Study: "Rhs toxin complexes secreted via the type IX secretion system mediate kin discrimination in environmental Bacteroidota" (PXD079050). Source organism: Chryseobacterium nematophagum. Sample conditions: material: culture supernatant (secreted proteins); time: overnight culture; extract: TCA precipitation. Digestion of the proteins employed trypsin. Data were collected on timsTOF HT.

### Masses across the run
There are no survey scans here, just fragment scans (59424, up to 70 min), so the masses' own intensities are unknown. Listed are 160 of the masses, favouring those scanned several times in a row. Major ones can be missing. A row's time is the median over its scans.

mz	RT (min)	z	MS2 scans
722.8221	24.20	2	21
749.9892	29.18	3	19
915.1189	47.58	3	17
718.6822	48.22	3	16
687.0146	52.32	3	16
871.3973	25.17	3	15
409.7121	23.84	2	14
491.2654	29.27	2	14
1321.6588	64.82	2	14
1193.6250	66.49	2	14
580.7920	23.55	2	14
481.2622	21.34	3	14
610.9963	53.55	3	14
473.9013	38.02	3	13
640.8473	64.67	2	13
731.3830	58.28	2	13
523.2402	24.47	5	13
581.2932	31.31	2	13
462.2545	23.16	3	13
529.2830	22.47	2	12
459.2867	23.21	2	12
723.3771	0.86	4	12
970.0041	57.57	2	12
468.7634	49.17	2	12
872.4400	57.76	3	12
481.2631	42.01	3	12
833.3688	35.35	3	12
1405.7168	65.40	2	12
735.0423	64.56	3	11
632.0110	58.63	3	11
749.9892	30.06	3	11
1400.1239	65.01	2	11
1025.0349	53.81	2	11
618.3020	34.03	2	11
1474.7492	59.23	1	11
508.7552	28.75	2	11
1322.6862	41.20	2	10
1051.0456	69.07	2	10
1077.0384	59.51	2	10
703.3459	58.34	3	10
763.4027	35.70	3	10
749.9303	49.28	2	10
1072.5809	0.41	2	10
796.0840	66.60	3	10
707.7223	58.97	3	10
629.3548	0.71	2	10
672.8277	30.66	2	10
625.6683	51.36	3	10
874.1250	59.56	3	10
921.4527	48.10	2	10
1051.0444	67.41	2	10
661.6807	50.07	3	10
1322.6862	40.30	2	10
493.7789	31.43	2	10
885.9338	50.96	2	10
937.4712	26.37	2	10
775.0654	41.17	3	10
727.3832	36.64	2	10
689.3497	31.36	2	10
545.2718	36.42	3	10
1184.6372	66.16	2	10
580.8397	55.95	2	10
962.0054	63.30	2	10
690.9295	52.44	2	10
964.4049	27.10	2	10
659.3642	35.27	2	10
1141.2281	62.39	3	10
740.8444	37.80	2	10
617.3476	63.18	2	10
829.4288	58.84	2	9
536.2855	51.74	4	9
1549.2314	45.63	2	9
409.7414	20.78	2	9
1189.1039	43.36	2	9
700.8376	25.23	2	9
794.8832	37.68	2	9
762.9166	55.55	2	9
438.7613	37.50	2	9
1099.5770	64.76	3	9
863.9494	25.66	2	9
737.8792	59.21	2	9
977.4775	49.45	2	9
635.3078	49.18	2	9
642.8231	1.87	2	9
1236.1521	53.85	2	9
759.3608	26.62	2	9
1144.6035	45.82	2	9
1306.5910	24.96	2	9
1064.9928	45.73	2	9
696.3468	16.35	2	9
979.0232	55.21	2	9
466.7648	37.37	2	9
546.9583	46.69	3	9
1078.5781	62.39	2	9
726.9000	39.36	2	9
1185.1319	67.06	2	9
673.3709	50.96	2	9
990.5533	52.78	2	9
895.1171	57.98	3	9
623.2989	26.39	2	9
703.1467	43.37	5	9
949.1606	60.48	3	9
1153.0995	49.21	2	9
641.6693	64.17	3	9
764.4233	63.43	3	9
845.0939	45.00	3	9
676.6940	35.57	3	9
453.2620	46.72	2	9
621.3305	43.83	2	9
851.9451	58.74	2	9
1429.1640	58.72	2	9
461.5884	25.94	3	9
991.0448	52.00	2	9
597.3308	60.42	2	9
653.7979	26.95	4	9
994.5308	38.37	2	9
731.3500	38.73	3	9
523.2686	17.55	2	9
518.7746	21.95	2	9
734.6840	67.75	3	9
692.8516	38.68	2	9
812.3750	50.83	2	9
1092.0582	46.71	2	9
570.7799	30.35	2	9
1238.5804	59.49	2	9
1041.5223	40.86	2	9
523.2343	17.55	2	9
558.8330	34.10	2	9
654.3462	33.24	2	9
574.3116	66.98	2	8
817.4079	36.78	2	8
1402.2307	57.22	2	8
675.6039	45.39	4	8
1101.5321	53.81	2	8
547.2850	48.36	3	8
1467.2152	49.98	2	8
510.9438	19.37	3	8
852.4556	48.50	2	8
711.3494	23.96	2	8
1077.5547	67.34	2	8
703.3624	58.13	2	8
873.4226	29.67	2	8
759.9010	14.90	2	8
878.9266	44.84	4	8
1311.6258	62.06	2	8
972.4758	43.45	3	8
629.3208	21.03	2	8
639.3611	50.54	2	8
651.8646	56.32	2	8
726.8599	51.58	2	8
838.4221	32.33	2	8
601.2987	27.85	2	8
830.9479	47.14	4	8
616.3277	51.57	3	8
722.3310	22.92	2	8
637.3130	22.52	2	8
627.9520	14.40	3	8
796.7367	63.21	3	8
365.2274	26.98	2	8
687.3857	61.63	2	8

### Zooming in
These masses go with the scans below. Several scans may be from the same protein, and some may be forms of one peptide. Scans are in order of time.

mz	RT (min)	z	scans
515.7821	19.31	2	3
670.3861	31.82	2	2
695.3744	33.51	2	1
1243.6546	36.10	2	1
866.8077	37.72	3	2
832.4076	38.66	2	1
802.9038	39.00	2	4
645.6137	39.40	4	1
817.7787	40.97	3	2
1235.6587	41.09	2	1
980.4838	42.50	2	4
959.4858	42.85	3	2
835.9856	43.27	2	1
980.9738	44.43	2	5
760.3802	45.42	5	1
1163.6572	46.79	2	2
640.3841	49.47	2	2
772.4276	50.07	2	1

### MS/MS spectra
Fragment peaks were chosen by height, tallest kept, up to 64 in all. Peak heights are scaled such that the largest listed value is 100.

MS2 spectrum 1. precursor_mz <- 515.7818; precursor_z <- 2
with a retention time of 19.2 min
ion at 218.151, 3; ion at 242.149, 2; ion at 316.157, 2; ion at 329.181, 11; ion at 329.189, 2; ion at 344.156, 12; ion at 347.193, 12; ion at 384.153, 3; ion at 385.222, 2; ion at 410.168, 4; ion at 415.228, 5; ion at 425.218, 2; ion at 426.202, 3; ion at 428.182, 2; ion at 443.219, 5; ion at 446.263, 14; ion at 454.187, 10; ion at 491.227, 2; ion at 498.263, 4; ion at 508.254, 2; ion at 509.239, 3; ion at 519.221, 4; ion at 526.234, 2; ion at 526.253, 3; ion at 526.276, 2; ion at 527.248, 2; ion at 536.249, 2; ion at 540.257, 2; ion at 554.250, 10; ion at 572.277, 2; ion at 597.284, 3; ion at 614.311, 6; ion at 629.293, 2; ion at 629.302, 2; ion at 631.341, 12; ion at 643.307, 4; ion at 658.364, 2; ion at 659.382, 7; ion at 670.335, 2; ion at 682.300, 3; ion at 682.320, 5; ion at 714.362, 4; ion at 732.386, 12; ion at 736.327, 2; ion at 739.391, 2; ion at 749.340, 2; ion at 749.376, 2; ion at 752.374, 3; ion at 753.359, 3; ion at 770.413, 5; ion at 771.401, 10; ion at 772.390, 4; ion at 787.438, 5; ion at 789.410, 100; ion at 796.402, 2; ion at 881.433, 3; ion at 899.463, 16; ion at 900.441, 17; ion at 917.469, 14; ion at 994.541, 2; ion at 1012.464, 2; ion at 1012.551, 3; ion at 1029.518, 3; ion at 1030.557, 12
What each peak is:
* 218.151 = y(2) +AK
* 347.193 = y(3) +E
* 446.263 = y(4) +V
* 631.341 = y(6) +NA
* 732.386 = y(7) +T
* 789.410 = y(8) +G
* 917.469 = y(9) +Q
* 242.149 = b(2) +LQ
* 329.181 = y(3)-18
* 614.311 = y(6)-17
* 771.401 = y(8)-18
* 772.390 = y(8)-17
* 899.463 = y(9)-18
* 900.441 = y(9)-17
* 1030.557 = parent
* 344.156 = GTNA internal
Proposed peptide: LQGTNAVEAK, 0.99

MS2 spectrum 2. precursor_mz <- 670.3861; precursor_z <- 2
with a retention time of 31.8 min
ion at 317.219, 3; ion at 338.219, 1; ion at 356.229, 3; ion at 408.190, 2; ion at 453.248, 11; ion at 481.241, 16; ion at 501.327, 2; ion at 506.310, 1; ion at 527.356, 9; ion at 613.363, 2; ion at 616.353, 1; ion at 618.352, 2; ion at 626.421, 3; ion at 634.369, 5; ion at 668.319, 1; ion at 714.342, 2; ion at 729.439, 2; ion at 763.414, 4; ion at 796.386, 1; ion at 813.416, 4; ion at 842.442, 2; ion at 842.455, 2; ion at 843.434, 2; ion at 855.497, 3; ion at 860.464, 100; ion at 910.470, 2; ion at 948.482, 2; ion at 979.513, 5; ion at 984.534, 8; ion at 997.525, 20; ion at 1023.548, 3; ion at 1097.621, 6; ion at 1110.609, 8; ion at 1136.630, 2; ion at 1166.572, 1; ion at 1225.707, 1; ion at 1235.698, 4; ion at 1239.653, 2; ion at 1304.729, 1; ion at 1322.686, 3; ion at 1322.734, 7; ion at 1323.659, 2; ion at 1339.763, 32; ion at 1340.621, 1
What each peak is:
* 317.219 = y(3) +IGK
* 527.356 = y(5) +PI
* 626.421 = y(6) +V
* 855.497 = y(8) +ND
* 984.534 = y(9) +E
* 1097.621 = y(10) +I
* 1225.707 = y(11) +K
* 613.363 = y(11)^2
* 356.229 = b(3) +NKI
* 714.342 = b(6) +END
* 813.416 = b(7) +V
* 910.470 = b(8) +P
* 1023.548 = b(9) +I
* 1136.630 = b(10) +I
* 338.219 = b(3)-18
* 796.386 = b(7)-17
* 1339.763 = parent
Proposed peptide: NKIENDVPIIGK, 0.99
Likely also present: TELHPEGAIFAR, charge 2, m/z 670.86; its peaks: b(4) 481.241, y(4) 506.310, y(6) 634.369, y(7) 763.414, y(8) 860.464, b(9) 948.482, y(9) 997.525, y(10) 1110.609, y(11) 1239.653

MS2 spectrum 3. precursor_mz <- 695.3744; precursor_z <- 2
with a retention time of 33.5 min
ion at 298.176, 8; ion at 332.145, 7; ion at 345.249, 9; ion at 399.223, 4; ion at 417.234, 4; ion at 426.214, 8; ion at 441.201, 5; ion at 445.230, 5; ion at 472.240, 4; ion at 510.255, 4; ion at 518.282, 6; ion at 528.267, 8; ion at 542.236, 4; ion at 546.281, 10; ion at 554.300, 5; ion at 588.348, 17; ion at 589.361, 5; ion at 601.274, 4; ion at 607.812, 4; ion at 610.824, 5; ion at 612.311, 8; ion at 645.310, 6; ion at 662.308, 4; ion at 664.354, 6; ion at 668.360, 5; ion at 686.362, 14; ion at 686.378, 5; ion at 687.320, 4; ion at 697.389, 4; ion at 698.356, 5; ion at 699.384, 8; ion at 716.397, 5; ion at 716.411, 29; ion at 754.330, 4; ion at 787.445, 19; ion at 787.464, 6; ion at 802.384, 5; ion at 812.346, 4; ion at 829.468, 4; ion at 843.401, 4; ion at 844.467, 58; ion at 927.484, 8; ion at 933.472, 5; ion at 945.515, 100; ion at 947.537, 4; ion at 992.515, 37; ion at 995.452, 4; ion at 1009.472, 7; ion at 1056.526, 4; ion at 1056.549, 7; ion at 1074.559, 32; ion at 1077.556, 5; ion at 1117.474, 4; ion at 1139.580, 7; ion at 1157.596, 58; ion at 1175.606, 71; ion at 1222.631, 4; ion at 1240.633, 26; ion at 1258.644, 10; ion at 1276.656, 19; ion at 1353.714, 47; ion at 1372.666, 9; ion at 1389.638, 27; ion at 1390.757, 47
What each peak is:
* 345.249 = y(3) +VVK
* 588.348 = y(5) +GW
* 716.411 = y(6) +Q
* 787.445 = y(7) +A
* 844.467 = y(8) +G
* 945.515 = y(9) +T
* 1074.559 = y(10) +E
* 1175.606 = y(11) +T
* 1276.656 = y(12) +T
* 445.230 = b(4)
* 546.281 = b(5) +T
* 802.384 = b(8) +GAQ
* 699.384 = y(6)-17
* 1056.549 = y(10)-18
* 1157.596 = y(11)-18
* 1258.644 = y(12)-18
* 298.176 = b(3)-18
* 528.267 = b(5)-18
* 417.234 = a(4)
* 518.282 = a(5)
* 686.362 = parent-18^2
* 332.145 = TTE internal
Proposed peptide: LTTETGAQGWVVK, 0.99

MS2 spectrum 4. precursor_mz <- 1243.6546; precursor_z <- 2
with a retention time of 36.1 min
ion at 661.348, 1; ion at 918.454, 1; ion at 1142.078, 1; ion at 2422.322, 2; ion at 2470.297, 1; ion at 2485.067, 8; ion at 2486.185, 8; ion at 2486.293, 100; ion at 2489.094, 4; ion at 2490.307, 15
What each peak is:
* 918.454 = y(9)
* 1142.078 = b(21)^2
* 2486.293 = parent
Proposed peptide: LKENAQNIIGM[+15.9949]QLVTPQTSAEGK, 0.60

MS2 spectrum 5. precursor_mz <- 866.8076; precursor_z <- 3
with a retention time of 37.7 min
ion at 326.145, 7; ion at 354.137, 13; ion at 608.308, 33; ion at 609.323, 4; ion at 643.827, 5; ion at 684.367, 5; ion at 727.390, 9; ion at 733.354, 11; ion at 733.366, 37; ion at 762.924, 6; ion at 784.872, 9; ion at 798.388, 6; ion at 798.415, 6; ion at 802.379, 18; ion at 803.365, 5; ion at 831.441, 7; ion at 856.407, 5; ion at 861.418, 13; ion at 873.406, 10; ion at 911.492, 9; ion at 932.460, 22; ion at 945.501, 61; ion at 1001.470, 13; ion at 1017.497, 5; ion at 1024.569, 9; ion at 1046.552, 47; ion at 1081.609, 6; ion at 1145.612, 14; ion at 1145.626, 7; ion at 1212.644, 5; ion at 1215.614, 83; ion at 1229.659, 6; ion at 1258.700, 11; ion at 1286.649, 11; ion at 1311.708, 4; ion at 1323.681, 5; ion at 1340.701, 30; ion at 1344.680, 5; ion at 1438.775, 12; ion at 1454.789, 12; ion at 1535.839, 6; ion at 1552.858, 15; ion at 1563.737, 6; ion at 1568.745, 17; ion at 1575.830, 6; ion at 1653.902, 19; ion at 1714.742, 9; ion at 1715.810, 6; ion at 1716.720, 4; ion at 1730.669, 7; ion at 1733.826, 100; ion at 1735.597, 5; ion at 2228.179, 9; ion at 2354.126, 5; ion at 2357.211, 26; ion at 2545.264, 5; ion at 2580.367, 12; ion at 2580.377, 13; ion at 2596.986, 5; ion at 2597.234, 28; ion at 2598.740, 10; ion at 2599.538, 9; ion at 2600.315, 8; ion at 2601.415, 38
What each peak is:
* 945.501 = y(9)
* 1046.552 = y(10) +T
* 1145.612 = y(11) +V
* 1258.700 = y(12) +L
* 2228.179 = y(21)
* 2357.211 = y(22) +E
* 684.367 = b(6)
* 798.415 = b(7) +N
* 911.492 = b(8) +I
* 1024.569 = b(9) +I
* 1081.609 = b(10) +G
* 1212.644 = b(11) +M
* 1340.701 = b(12) +Q
* 727.390 = b(13)^2 +L
* 1552.858 = b(14) +V
* 1653.902 = b(15) +T
* 1323.681 = b(12)-17
* 1535.839 = b(14)-17
Proposed peptide: LKENAQNIIGMQLVTPQTSAEGKK, 0.99

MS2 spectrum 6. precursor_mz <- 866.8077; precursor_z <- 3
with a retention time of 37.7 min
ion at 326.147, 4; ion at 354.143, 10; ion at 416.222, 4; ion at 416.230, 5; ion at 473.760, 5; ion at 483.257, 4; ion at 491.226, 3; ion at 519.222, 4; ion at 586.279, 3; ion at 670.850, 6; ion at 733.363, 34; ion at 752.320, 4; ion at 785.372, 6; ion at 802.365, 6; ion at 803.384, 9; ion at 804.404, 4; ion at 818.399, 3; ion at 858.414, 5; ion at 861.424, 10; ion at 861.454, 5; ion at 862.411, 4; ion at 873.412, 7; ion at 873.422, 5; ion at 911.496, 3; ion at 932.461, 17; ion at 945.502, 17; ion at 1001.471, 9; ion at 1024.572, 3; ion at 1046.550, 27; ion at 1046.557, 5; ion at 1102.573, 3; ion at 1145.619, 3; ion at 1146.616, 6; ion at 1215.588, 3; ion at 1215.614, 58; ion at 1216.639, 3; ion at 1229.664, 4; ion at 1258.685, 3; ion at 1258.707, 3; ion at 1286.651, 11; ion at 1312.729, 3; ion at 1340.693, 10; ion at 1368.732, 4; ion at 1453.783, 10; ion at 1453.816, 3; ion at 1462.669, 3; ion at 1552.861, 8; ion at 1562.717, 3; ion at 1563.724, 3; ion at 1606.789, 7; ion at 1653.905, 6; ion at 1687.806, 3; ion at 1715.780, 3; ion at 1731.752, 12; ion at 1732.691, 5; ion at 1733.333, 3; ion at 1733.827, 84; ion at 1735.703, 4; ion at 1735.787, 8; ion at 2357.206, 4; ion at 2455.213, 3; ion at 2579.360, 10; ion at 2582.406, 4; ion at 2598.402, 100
Same precursor as scan 5 and at about the same time. Recurring here: scan 5's b(12), b(14), b(15), y(9), y(10), y(11), y(12) and y(22).
What each peak is:
* 945.502 = y(9)
* 1046.550 = y(10) +T
* 1145.619 = y(11) +V
* 1258.707 = y(12) +L
* 2357.206 = y(22)
* 911.496 = b(8)
* 1024.572 = b(9) +I
* 1340.693 = b(12) +GMQ
* 670.850 = b(12)^2
* 1453.783 = b(13) +L
* 1552.861 = b(14) +V
* 1653.905 = b(15) +T
* 416.222 = y(8)-17^2
* 1368.732 = y(13)-18
* 2598.402 = parent
Proposed peptide: LKENAQNIIGMQLVTPQTSAEGKK, 0.90

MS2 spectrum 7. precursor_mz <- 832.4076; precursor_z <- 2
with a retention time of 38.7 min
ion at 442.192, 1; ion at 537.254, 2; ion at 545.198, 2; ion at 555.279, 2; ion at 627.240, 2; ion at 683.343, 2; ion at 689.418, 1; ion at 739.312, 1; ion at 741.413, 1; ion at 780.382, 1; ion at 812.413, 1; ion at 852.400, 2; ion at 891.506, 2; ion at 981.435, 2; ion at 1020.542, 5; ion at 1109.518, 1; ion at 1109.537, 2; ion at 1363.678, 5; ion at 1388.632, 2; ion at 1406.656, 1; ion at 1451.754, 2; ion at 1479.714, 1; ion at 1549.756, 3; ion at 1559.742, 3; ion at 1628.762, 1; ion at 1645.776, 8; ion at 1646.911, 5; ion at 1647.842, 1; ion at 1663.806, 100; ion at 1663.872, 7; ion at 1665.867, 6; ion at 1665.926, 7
What each peak is:
* 689.418 = y(6)
* 891.506 = y(8) +AM
* 1020.542 = y(9) +E
* 1363.678 = y(12) +DEV
* 1549.756 = y(13) +W
* 545.198 = b(4)
* 627.240 = b(5)-17
* 1663.806 = parent
Proposed peptide: NWDEVEAMKEATLK, 0.90
Likely also present: SPEQLKELSDMMQK, charge 2, m/z 832.41; its peaks: b(4) 442.192, y(4) 537.254, b(5) 555.279, y(6) 739.312, b(7) 812.413, y(7) 852.400, y(8) 981.435, y(9) 1109.537, y(12) 1479.714

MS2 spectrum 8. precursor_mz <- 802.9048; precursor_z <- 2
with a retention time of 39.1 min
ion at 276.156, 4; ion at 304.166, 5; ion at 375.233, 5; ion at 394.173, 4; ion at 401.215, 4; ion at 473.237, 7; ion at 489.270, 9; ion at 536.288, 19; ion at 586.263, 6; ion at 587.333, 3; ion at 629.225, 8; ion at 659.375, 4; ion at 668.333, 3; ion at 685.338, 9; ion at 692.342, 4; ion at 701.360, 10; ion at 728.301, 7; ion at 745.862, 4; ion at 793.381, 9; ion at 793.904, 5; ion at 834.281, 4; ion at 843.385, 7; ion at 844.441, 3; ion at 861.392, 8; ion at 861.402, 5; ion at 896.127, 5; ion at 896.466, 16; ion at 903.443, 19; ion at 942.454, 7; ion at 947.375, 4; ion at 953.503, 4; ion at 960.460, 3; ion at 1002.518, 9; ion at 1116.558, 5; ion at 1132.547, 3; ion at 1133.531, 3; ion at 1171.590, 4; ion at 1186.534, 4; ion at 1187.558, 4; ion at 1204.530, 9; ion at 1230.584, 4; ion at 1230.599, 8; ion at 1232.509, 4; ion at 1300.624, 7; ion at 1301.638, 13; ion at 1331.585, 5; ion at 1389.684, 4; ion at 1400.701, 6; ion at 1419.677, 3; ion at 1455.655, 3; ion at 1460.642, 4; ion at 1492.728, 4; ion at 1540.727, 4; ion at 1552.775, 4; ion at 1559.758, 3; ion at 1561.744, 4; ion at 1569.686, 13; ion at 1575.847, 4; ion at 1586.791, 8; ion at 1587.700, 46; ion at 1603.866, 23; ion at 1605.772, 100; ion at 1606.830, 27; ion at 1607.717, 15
What each peak is:
* 276.156 = y(2) +EK
* 489.270 = y(5) +AAA
* 659.375 = y(7) +AV
* 903.443 = y(9) +DE
* 1002.518 = y(10) +V
* 1116.558 = y(11) +N
* 1230.599 = y(12) +N
* 1301.638 = y(13) +A
* 1400.701 = y(14) +V
* 304.166 = b(3) +GFV
* 692.342 = y(14)-17^2
* 586.263 = b(6)-17
* 685.338 = b(7)-17
* 793.904 = parent-18^2
Proposed peptide: GFVANNVDEAVAAAEK, 0.99

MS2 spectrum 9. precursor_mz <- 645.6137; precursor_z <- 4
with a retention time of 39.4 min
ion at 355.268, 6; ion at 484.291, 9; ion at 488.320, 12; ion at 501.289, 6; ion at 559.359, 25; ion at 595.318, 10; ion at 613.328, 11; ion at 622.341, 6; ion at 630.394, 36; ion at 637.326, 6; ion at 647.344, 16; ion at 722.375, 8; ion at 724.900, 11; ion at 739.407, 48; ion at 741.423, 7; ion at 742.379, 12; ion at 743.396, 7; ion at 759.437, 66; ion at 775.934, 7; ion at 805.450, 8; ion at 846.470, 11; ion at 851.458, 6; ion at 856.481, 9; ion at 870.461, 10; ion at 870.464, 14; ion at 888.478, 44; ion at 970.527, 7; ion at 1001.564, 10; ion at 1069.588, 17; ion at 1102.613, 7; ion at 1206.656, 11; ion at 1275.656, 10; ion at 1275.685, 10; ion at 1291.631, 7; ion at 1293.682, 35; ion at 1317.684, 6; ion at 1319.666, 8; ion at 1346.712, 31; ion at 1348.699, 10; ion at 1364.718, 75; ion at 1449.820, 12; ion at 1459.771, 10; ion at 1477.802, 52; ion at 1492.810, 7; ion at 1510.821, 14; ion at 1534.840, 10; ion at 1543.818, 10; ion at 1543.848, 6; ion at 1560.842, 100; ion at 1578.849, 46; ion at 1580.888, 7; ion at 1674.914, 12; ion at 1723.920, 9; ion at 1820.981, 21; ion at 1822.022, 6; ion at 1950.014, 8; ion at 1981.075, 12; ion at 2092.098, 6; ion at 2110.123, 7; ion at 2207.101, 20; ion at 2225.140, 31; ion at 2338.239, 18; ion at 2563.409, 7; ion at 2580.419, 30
What each peak is:
* 488.320 = y(4)
* 559.359 = y(5) +A
* 630.394 = y(6) +A
* 759.437 = y(7) +E
* 888.478 = y(8) +E
* 1001.564 = y(9) +L
* 501.289 = y(9)^2
* 1102.613 = y(10) +T
* 1510.821 = y(14)
* 805.450 = y(15)^2 +V
* 1723.920 = y(16) +N
* 1981.075 = y(19) +SGL
* 2110.123 = y(20) +E
* 2225.140 = y(21) +D
* 742.379 = y(21)^3
* 2338.239 = y(22) +I
* 355.268 = b(3) +KII
* 743.396 = b(7)
* 856.481 = b(8) +L
* 970.527 = b(9) +N
* 1069.588 = b(10) +V
* 1206.656 = b(11) +H
* 1293.682 = b(12) +S
* 647.344 = b(12)^2
* 1364.718 = b(13) +A
* 1477.802 = b(14) +I
* 739.407 = b(14)^2
* 1578.849 = b(15) +T
* 846.470 = b(16)^2 +L
* 1820.981 = b(17) +E
* 1950.014 = b(18) +E
* 2092.098 = b(20) +AA
* 741.423 = y(7)-18
* 870.464 = y(8)-18
* 1492.810 = y(14)-18
* 595.318 = b(11)-17^2
* 1346.712 = b(13)-18
* 1560.842 = b(15)-18
* 1674.914 = b(16)-17
Proposed peptide: KIIDESGLNVHSAITLEEAANKVK, 0.99

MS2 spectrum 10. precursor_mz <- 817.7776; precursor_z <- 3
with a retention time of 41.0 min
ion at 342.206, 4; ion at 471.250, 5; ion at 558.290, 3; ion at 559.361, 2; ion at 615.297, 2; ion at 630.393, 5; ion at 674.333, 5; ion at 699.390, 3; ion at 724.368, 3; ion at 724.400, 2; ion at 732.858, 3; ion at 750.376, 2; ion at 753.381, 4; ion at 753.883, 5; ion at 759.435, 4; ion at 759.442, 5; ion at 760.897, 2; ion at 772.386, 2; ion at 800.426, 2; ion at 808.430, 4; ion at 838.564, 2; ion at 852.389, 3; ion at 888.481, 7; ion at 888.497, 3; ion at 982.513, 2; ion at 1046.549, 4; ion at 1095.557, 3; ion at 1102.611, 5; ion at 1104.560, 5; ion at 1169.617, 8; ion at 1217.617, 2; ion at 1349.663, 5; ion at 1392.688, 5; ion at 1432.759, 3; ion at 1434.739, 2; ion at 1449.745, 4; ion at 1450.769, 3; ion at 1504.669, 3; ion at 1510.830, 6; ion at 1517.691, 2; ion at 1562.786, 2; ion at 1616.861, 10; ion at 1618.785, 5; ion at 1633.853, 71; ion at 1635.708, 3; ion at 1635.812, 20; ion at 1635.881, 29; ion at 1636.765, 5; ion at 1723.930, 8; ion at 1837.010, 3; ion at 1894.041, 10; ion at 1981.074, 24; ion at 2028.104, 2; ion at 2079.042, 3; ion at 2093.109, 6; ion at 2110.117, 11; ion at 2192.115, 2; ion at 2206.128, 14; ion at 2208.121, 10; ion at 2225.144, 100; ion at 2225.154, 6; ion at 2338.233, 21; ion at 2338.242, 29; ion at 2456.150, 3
Against scan 9, this peptide measures about 128.11 Da lighter. The peaks in common include scan 9's y(8), y(10), y(14), y(16), y(19), y(20), y(21) and y(22). Shifted by that mass: scan 9's b(7) to 615.297 (b(6) here).
What each peak is:
* 559.361 = y(5)
* 630.393 = y(6) +A
* 759.435 = y(7) +E
* 888.481 = y(8) +E
* 1102.611 = y(10) +TL
* 1510.830 = y(14)
* 1723.930 = y(16) +NV
* 1837.010 = y(17) +L
* 1894.041 = y(18) +G
* 1981.074 = y(19) +S
* 2110.117 = y(20) +E
* 2225.144 = y(21) +D
* 2338.233 = y(22) +I
* 1169.617 = y(22)^2
* 342.206 = b(3) +IID
* 471.250 = b(4) +E
* 615.297 = b(6) +SG
* 1450.769 = b(14)
* 982.513 = b(19)^2
* 2206.128 = b(21) +NK
* 2093.109 = y(20)-17
* 1046.549 = y(20)-18^2
* 2208.121 = y(21)-17
* 1104.560 = y(21)-17^2
* 1432.759 = b(14)-18
Proposed peptide: IIDESGLNVHSAITLEEAANKVK, 0.99

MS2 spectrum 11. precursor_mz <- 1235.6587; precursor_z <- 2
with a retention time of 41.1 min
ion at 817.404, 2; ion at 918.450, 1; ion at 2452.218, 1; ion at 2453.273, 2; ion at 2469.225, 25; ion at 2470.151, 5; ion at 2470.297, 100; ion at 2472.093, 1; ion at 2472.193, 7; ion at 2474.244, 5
What each peak is:
* 817.404 = y(8)
* 918.450 = y(9) +T
* 2470.297 = parent
Proposed peptide: LKENAQNIIGMQLVTPQTSAEGK, 0.60

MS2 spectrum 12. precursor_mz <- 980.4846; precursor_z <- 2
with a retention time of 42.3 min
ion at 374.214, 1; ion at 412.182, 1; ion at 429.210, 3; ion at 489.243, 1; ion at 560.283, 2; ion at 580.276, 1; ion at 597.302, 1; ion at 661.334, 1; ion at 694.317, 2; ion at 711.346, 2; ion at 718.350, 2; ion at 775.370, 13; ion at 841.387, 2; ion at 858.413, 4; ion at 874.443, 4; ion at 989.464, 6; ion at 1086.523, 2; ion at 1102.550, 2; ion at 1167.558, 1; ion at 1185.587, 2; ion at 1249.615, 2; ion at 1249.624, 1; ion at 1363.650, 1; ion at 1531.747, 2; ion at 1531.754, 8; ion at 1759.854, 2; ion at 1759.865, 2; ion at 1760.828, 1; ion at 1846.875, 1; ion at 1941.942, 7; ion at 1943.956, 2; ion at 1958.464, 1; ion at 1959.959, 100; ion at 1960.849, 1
What each peak is:
* 374.214 = y(3) +AQR
* 489.243 = y(4) +D
* 560.283 = y(5) +A
* 661.334 = y(6) +T
* 718.350 = y(7) +G
* 775.370 = y(8) +G
* 874.443 = y(9) +V
* 989.464 = y(10) +D
* 1102.550 = y(11) +L
* 1249.615 = y(12) +F
* 1363.650 = y(13) +N
* 1531.747 = y(15) +PA
* 1759.854 = y(18) +GGN
* 1846.875 = y(19) +S
* 429.210 = b(5)
* 597.302 = b(7) +PA
* 711.346 = b(8) +N
* 858.413 = b(9) +F
* 1086.523 = b(11) +LD
* 1185.587 = b(12) +V
* 412.182 = b(5)-17
* 580.276 = b(7)-17
* 694.317 = b(8)-17
* 841.387 = b(9)-17
* 1959.959 = parent
Proposed peptide: LSGGNPANFLDVGGTADAQR, 0.99

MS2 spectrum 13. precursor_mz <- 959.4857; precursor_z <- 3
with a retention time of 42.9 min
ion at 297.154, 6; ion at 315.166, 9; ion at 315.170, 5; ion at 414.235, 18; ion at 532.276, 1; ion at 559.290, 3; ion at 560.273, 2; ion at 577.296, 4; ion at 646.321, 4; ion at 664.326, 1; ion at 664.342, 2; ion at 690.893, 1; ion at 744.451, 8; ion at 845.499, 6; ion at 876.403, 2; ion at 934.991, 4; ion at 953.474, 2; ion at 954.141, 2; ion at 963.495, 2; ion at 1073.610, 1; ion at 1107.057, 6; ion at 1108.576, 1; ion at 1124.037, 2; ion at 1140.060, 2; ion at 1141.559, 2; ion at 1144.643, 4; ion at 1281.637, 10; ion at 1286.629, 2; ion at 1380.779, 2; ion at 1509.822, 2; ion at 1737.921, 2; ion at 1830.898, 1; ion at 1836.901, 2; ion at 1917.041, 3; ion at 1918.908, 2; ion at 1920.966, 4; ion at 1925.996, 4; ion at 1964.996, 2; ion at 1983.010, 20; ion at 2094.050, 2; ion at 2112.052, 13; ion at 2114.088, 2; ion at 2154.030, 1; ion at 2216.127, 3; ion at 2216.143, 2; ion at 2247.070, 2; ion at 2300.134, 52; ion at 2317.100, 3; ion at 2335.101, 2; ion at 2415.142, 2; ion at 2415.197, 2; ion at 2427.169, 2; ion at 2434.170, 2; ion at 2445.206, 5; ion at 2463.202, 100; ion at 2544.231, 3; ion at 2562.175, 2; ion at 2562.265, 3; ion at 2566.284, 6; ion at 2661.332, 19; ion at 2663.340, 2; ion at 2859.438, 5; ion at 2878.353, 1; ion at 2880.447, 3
What each peak is:
* 744.451 = y(6)
* 845.499 = y(7) +T
* 1073.610 = y(9) +EV
* 1144.643 = y(10) +A
* 1380.779 = y(12) +HV
* 690.893 = y(12)^2
* 1509.822 = y(13) +E
* 1737.921 = y(15) +DI
* 934.991 = y(16)^2 +M
* 1925.996 = y(17) +G
* 963.495 = y(17)^2
* 1983.010 = y(18) +G
* 2112.052 = y(19) +E
* 1107.057 = y(20)^2 +T
* 2300.134 = y(21) +S
* 2463.202 = y(22) +Y
* 2562.265 = y(23) +V
* 1281.637 = y(23)^2
* 2661.332 = y(24) +V
* 315.166 = b(3) +NTV
* 414.235 = b(4) +V
* 577.296 = b(5) +Y
* 664.326 = b(6) +S
* 1964.996 = y(18)-18
* 2094.050 = y(19)-18
* 1141.559 = y(21)-18^2
* 2445.206 = y(22)-18
* 2544.231 = y(23)-18
* 297.154 = b(3)-18
* 559.290 = b(5)-18
* 560.273 = b(5)-17
* 646.321 = b(6)-18
* 876.403 = b(8)-18
* 953.474 = parent-18^3
Proposed peptide: NTVVYSTEGGMDIEHVAEVTPHLIHK, 0.99

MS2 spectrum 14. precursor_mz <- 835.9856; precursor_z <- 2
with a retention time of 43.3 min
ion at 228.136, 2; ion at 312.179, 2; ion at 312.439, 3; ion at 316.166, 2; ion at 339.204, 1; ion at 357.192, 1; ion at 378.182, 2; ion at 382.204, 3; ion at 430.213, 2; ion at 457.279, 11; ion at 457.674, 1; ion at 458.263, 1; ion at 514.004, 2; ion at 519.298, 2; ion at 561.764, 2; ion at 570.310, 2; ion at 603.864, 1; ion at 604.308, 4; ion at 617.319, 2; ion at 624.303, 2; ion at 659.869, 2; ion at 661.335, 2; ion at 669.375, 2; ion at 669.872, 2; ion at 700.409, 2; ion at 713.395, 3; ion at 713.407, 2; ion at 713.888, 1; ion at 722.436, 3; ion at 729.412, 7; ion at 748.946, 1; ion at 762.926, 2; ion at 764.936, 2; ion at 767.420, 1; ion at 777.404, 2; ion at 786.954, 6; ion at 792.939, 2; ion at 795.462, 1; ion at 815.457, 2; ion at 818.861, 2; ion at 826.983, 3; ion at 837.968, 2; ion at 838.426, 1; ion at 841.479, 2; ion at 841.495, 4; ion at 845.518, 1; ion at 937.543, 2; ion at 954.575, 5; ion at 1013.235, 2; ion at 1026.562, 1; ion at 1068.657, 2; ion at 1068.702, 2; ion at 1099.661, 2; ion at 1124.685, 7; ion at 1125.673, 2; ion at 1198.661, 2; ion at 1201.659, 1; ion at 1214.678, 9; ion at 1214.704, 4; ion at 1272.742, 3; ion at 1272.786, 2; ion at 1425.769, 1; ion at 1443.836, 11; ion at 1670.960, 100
What each peak is:
* 457.279 = y(4)
* 841.495 = y(7) +LRD
* 954.575 = y(8) +I
* 1124.685 = y(10) +GI
* 1443.836 = y(13) +TAF
* 228.136 = b(2) +VQ
* 604.308 = b(6)
* 1099.661 = b(10)
* 1214.678 = b(11) +D
* 1425.769 = b(13) +PN
* 713.395 = b(13)^2
* 762.926 = b(14)^2 +V
* 937.543 = y(8)-17
* 713.407 = y(13)-18^2
* 382.204 = b(4)-18
* 826.983 = parent-18^2
* 1670.960 = parent
Proposed peptide: VQTAFGIILRDPNVK, 0.99

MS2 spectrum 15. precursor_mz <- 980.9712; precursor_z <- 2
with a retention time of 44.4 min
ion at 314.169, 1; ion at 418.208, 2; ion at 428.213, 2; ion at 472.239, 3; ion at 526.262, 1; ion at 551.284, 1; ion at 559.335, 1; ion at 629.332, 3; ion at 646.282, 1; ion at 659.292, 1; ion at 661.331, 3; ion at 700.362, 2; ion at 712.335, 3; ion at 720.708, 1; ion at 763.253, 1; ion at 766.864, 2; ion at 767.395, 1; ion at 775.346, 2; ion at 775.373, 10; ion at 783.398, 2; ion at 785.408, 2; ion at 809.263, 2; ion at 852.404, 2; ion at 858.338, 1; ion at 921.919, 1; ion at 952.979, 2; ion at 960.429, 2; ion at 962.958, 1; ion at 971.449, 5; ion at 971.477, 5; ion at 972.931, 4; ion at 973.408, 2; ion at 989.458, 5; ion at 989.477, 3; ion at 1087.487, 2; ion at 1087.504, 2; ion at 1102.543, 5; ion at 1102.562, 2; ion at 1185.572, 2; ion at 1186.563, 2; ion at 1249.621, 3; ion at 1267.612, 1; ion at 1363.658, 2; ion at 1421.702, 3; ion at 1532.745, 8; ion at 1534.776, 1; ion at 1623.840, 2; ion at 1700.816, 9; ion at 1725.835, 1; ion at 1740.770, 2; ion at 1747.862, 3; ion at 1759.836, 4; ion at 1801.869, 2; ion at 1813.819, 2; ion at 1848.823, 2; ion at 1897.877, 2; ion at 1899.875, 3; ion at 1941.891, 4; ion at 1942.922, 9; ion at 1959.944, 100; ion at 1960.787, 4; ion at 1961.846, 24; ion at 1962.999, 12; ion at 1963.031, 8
Compared with scan 12, this peptide measures about 0.97 Da heavier. The peaks in common include scan 12's y(6), y(8), y(10), y(11) and y(12). Shifted by that mass: scan 12's b(8) to 712.335, b(11) to 1087.504, b(12) to 1186.563, y(15) to 1532.745.
What each peak is:
* 661.331 = y(6)
* 775.373 = y(8) +GG
* 989.458 = y(10) +DV
* 1102.543 = y(11) +L
* 1249.621 = y(12) +F
* 1532.745 = y(15) +PAN[+0.9840]
* 766.864 = y(15)^2
* 852.404 = y(17)^2 +GN
* 526.262 = b(6)
* 712.335 = b(8) +AN[+0.9840]
* 1087.504 = b(11) +FLD
* 1186.563 = b(12) +V
* 971.449 = y(10)-18
Proposed peptide: LSGGNPAN[+0.9840]FLDVGGTADAQR, 0.65

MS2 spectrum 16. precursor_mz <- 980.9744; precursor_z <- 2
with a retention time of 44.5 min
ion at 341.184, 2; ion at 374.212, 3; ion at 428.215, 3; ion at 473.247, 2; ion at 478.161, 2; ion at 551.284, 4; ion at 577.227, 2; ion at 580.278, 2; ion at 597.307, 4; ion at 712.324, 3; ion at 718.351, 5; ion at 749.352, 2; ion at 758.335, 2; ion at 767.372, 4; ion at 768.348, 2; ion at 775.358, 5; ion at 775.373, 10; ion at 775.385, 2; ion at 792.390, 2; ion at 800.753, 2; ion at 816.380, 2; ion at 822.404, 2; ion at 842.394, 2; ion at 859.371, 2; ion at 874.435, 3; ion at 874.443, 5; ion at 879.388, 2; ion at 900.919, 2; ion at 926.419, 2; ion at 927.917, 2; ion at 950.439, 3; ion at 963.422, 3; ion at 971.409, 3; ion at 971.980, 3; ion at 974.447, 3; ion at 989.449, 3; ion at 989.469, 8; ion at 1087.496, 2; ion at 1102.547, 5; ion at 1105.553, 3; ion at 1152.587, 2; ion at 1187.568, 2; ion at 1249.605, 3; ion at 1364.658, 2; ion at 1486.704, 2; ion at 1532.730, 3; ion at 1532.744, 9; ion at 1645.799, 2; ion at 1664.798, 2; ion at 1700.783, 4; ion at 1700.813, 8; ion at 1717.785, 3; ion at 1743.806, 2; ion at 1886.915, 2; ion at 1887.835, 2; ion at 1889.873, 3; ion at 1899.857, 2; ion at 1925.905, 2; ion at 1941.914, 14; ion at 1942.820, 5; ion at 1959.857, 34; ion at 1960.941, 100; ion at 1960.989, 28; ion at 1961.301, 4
Against scan 12, the neutral mass is about 0.98 Da heavier. Shared peaks include that scan's b(7), y(3), y(7), y(8), y(9), y(10), y(11) and y(12). Shifted by that mass: that scan's b(8) to 712.324, b(11) to 1087.496, y(13) to 1364.658, y(15) to 1532.730.
What each peak is:
* 374.212 = y(3) +AQR
* 718.351 = y(7)
* 775.373 = y(8) +G
* 874.435 = y(9) +V
* 989.469 = y(10) +D
* 1102.547 = y(11) +L
* 1249.605 = y(12) +F
* 1364.658 = y(13) +N[+0.9840]
* 1532.730 = y(15) +PA
* 597.307 = b(7)
* 712.324 = b(8) +N[+0.9840]
* 1087.496 = b(11) +FLD
* 758.335 = y(8)-17
* 1743.806 = y(18)-17
* 580.278 = b(7)-17
* 971.980 = parent-18^2
* 1960.941 = parent
Proposed peptide: LSGGNPAN[+0.9840]FLDVGGTADAQR, 0.90

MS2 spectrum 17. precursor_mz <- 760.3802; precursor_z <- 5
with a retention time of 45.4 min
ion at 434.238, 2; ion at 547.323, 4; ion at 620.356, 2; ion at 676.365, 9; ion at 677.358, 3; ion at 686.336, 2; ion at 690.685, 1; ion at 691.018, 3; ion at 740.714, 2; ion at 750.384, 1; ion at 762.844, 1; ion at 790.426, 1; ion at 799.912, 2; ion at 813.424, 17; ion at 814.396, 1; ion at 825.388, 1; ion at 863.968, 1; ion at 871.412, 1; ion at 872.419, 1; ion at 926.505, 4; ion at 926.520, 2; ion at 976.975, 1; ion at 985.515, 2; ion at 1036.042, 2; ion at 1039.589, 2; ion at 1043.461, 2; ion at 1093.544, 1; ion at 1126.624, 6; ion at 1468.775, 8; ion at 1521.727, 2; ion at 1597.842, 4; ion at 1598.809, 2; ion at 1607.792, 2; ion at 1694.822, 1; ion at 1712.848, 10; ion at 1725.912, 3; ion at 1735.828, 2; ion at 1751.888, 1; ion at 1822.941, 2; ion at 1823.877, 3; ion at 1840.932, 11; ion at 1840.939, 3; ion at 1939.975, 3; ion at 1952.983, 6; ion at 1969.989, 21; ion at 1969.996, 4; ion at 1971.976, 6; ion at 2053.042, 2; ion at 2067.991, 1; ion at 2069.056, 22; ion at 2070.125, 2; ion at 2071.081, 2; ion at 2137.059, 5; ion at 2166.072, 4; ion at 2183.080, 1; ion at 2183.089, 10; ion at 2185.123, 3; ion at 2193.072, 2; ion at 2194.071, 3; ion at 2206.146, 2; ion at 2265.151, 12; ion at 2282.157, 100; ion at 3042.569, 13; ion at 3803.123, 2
What each peak is: nothing assigned
Proposed peptide: unidentified

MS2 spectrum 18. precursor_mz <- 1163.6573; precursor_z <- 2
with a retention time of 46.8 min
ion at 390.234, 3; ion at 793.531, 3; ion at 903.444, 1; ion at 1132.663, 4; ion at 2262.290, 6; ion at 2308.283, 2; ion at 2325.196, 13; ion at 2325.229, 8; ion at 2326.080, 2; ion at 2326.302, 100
What each peak is:
* 793.531 = y(7)
* 903.444 = b(9)
* 2326.302 = parent
Proposed peptide: VAQGVVDAYKAM[+15.9949]GNIPVPIIVR, 0.60

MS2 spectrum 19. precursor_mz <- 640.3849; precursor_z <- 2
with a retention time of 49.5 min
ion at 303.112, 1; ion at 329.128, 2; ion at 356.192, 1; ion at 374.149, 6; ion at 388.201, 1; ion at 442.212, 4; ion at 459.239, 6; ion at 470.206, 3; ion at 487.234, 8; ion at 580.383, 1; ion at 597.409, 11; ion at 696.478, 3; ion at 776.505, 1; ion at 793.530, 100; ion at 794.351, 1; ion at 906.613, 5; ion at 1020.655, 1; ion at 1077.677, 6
What each peak is:
* 597.409 = y(5)
* 696.478 = y(6) +V
* 793.530 = y(7) +P
* 906.613 = y(8) +I
* 1020.655 = y(9) +N
* 1077.677 = y(10) +G
* 374.149 = b(4)
* 487.234 = b(5) +I
* 580.383 = y(5)-17
* 776.505 = y(7)-17
* 470.206 = b(5)-17
* 459.239 = a(5)
* 303.112 = MGN internal
Proposed peptide: AMGNIPVPIIVR, 0.99

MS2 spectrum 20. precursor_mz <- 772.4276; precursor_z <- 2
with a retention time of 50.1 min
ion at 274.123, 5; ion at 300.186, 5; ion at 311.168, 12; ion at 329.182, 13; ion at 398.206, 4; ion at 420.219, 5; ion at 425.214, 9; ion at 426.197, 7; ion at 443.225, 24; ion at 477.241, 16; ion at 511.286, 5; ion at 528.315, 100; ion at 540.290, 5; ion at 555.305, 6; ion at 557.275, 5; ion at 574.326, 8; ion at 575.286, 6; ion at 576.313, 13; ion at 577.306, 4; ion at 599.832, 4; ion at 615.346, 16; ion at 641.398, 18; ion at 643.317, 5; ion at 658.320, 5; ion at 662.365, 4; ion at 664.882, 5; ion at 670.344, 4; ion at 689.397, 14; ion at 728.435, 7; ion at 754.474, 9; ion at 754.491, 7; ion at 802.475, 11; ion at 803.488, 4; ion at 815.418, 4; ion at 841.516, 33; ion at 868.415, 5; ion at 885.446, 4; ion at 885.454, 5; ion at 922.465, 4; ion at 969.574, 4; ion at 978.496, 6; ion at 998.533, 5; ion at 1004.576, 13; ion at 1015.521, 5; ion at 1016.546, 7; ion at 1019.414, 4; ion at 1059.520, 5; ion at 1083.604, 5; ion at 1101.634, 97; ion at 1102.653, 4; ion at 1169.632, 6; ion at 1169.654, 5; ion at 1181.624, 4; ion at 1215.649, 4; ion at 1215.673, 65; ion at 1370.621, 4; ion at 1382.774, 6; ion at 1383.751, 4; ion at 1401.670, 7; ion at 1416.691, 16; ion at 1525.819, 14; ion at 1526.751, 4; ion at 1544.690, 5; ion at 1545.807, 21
What each peak is:
* 528.315 = y(5)
* 641.398 = y(6) +I
* 841.516 = y(8) +SI
* 1004.576 = y(9) +Y
* 1101.634 = y(10) +P
* 1215.673 = y(11) +N
* 664.882 = y(12)^2 +I
* 329.182 = b(3) +NTI
* 443.225 = b(4) +N
* 1016.546 = b(9)
* 511.286 = y(5)-17
* 599.832 = y(11)-17^2
* 311.168 = b(3)-18
* 425.214 = b(4)-18
* 426.197 = b(4)-17
* 885.446 = b(8)-18
* 998.533 = b(9)-18
* 574.326 = PYSII internal
Proposed peptide: NTINPYSIIPNIGK, 0.99

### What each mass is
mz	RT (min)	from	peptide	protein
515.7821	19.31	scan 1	LQGTNAVEAK	sucC
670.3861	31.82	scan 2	NKIENDVPIIGK	M1 family peptidase (A0A3M7L8N3)
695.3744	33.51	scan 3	LTTETGAQGWVVK	sucC
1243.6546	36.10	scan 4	LKENAQNIIGM[+15.9949]QLVTPQTSAEGK (uncertain)	sucC, if the peptide is right
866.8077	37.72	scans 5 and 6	LKENAQNIIGMQLVTPQTSAEGKK	sucC
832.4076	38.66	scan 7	NWDEVEAMKEATLK	SDR family oxidoreductase (A0A3M7LD36)
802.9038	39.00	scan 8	GFVANNVDEAVAAAEK	sucC
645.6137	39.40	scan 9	KIIDESGLNVHSAITLEEAANKVK	sucC
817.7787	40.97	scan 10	IIDESGLNVHSAITLEEAANKVK	sucC
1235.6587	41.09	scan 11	LKENAQNIIGMQLVTPQTSAEGK (uncertain)	sucC, if the peptide is right
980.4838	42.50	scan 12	LSGGNPANFLDVGGTADAQR	sucC
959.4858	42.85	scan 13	NTVVYSTEGGMDIEHVAEVTPHLIHK	sucC
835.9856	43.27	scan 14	VQTAFGIILRDPNVK	sucC
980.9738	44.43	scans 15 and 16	LSGGNPAN[+0.9840]FLDVGGTADAQR	sucC
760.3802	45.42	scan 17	unknown	-
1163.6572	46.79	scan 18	VAQGVVDAYKAM[+15.9949]GNIPVPIIVR (uncertain)	sucC, if the peptide is right
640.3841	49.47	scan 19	AMGNIPVPIIVR	sucC
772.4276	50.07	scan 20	NTINPYSIIPNIGK	M1 family peptidase (A0A3M7L8N3)

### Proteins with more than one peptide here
- Scans 1, 3, 5, 6, 8, 9, 10, 12, 13, 14, 16 and 19: 10 peptides of Succinate--CoA ligase [ADP-forming] subunit beta (sucC, A0A3M7L5H1). These scans cover residues 22-50, 73-96, 130-155, 287-321 and 347-392 of its 396 residues. Scans 4, 11, 15 and 18 may belong here too.
- Scans 2 and 20: 2 peptides of M1 family peptidase (D1632_12175, A0A3M7L8N3). These scans cover residues 220-233 and 388-399 of its 542 residues.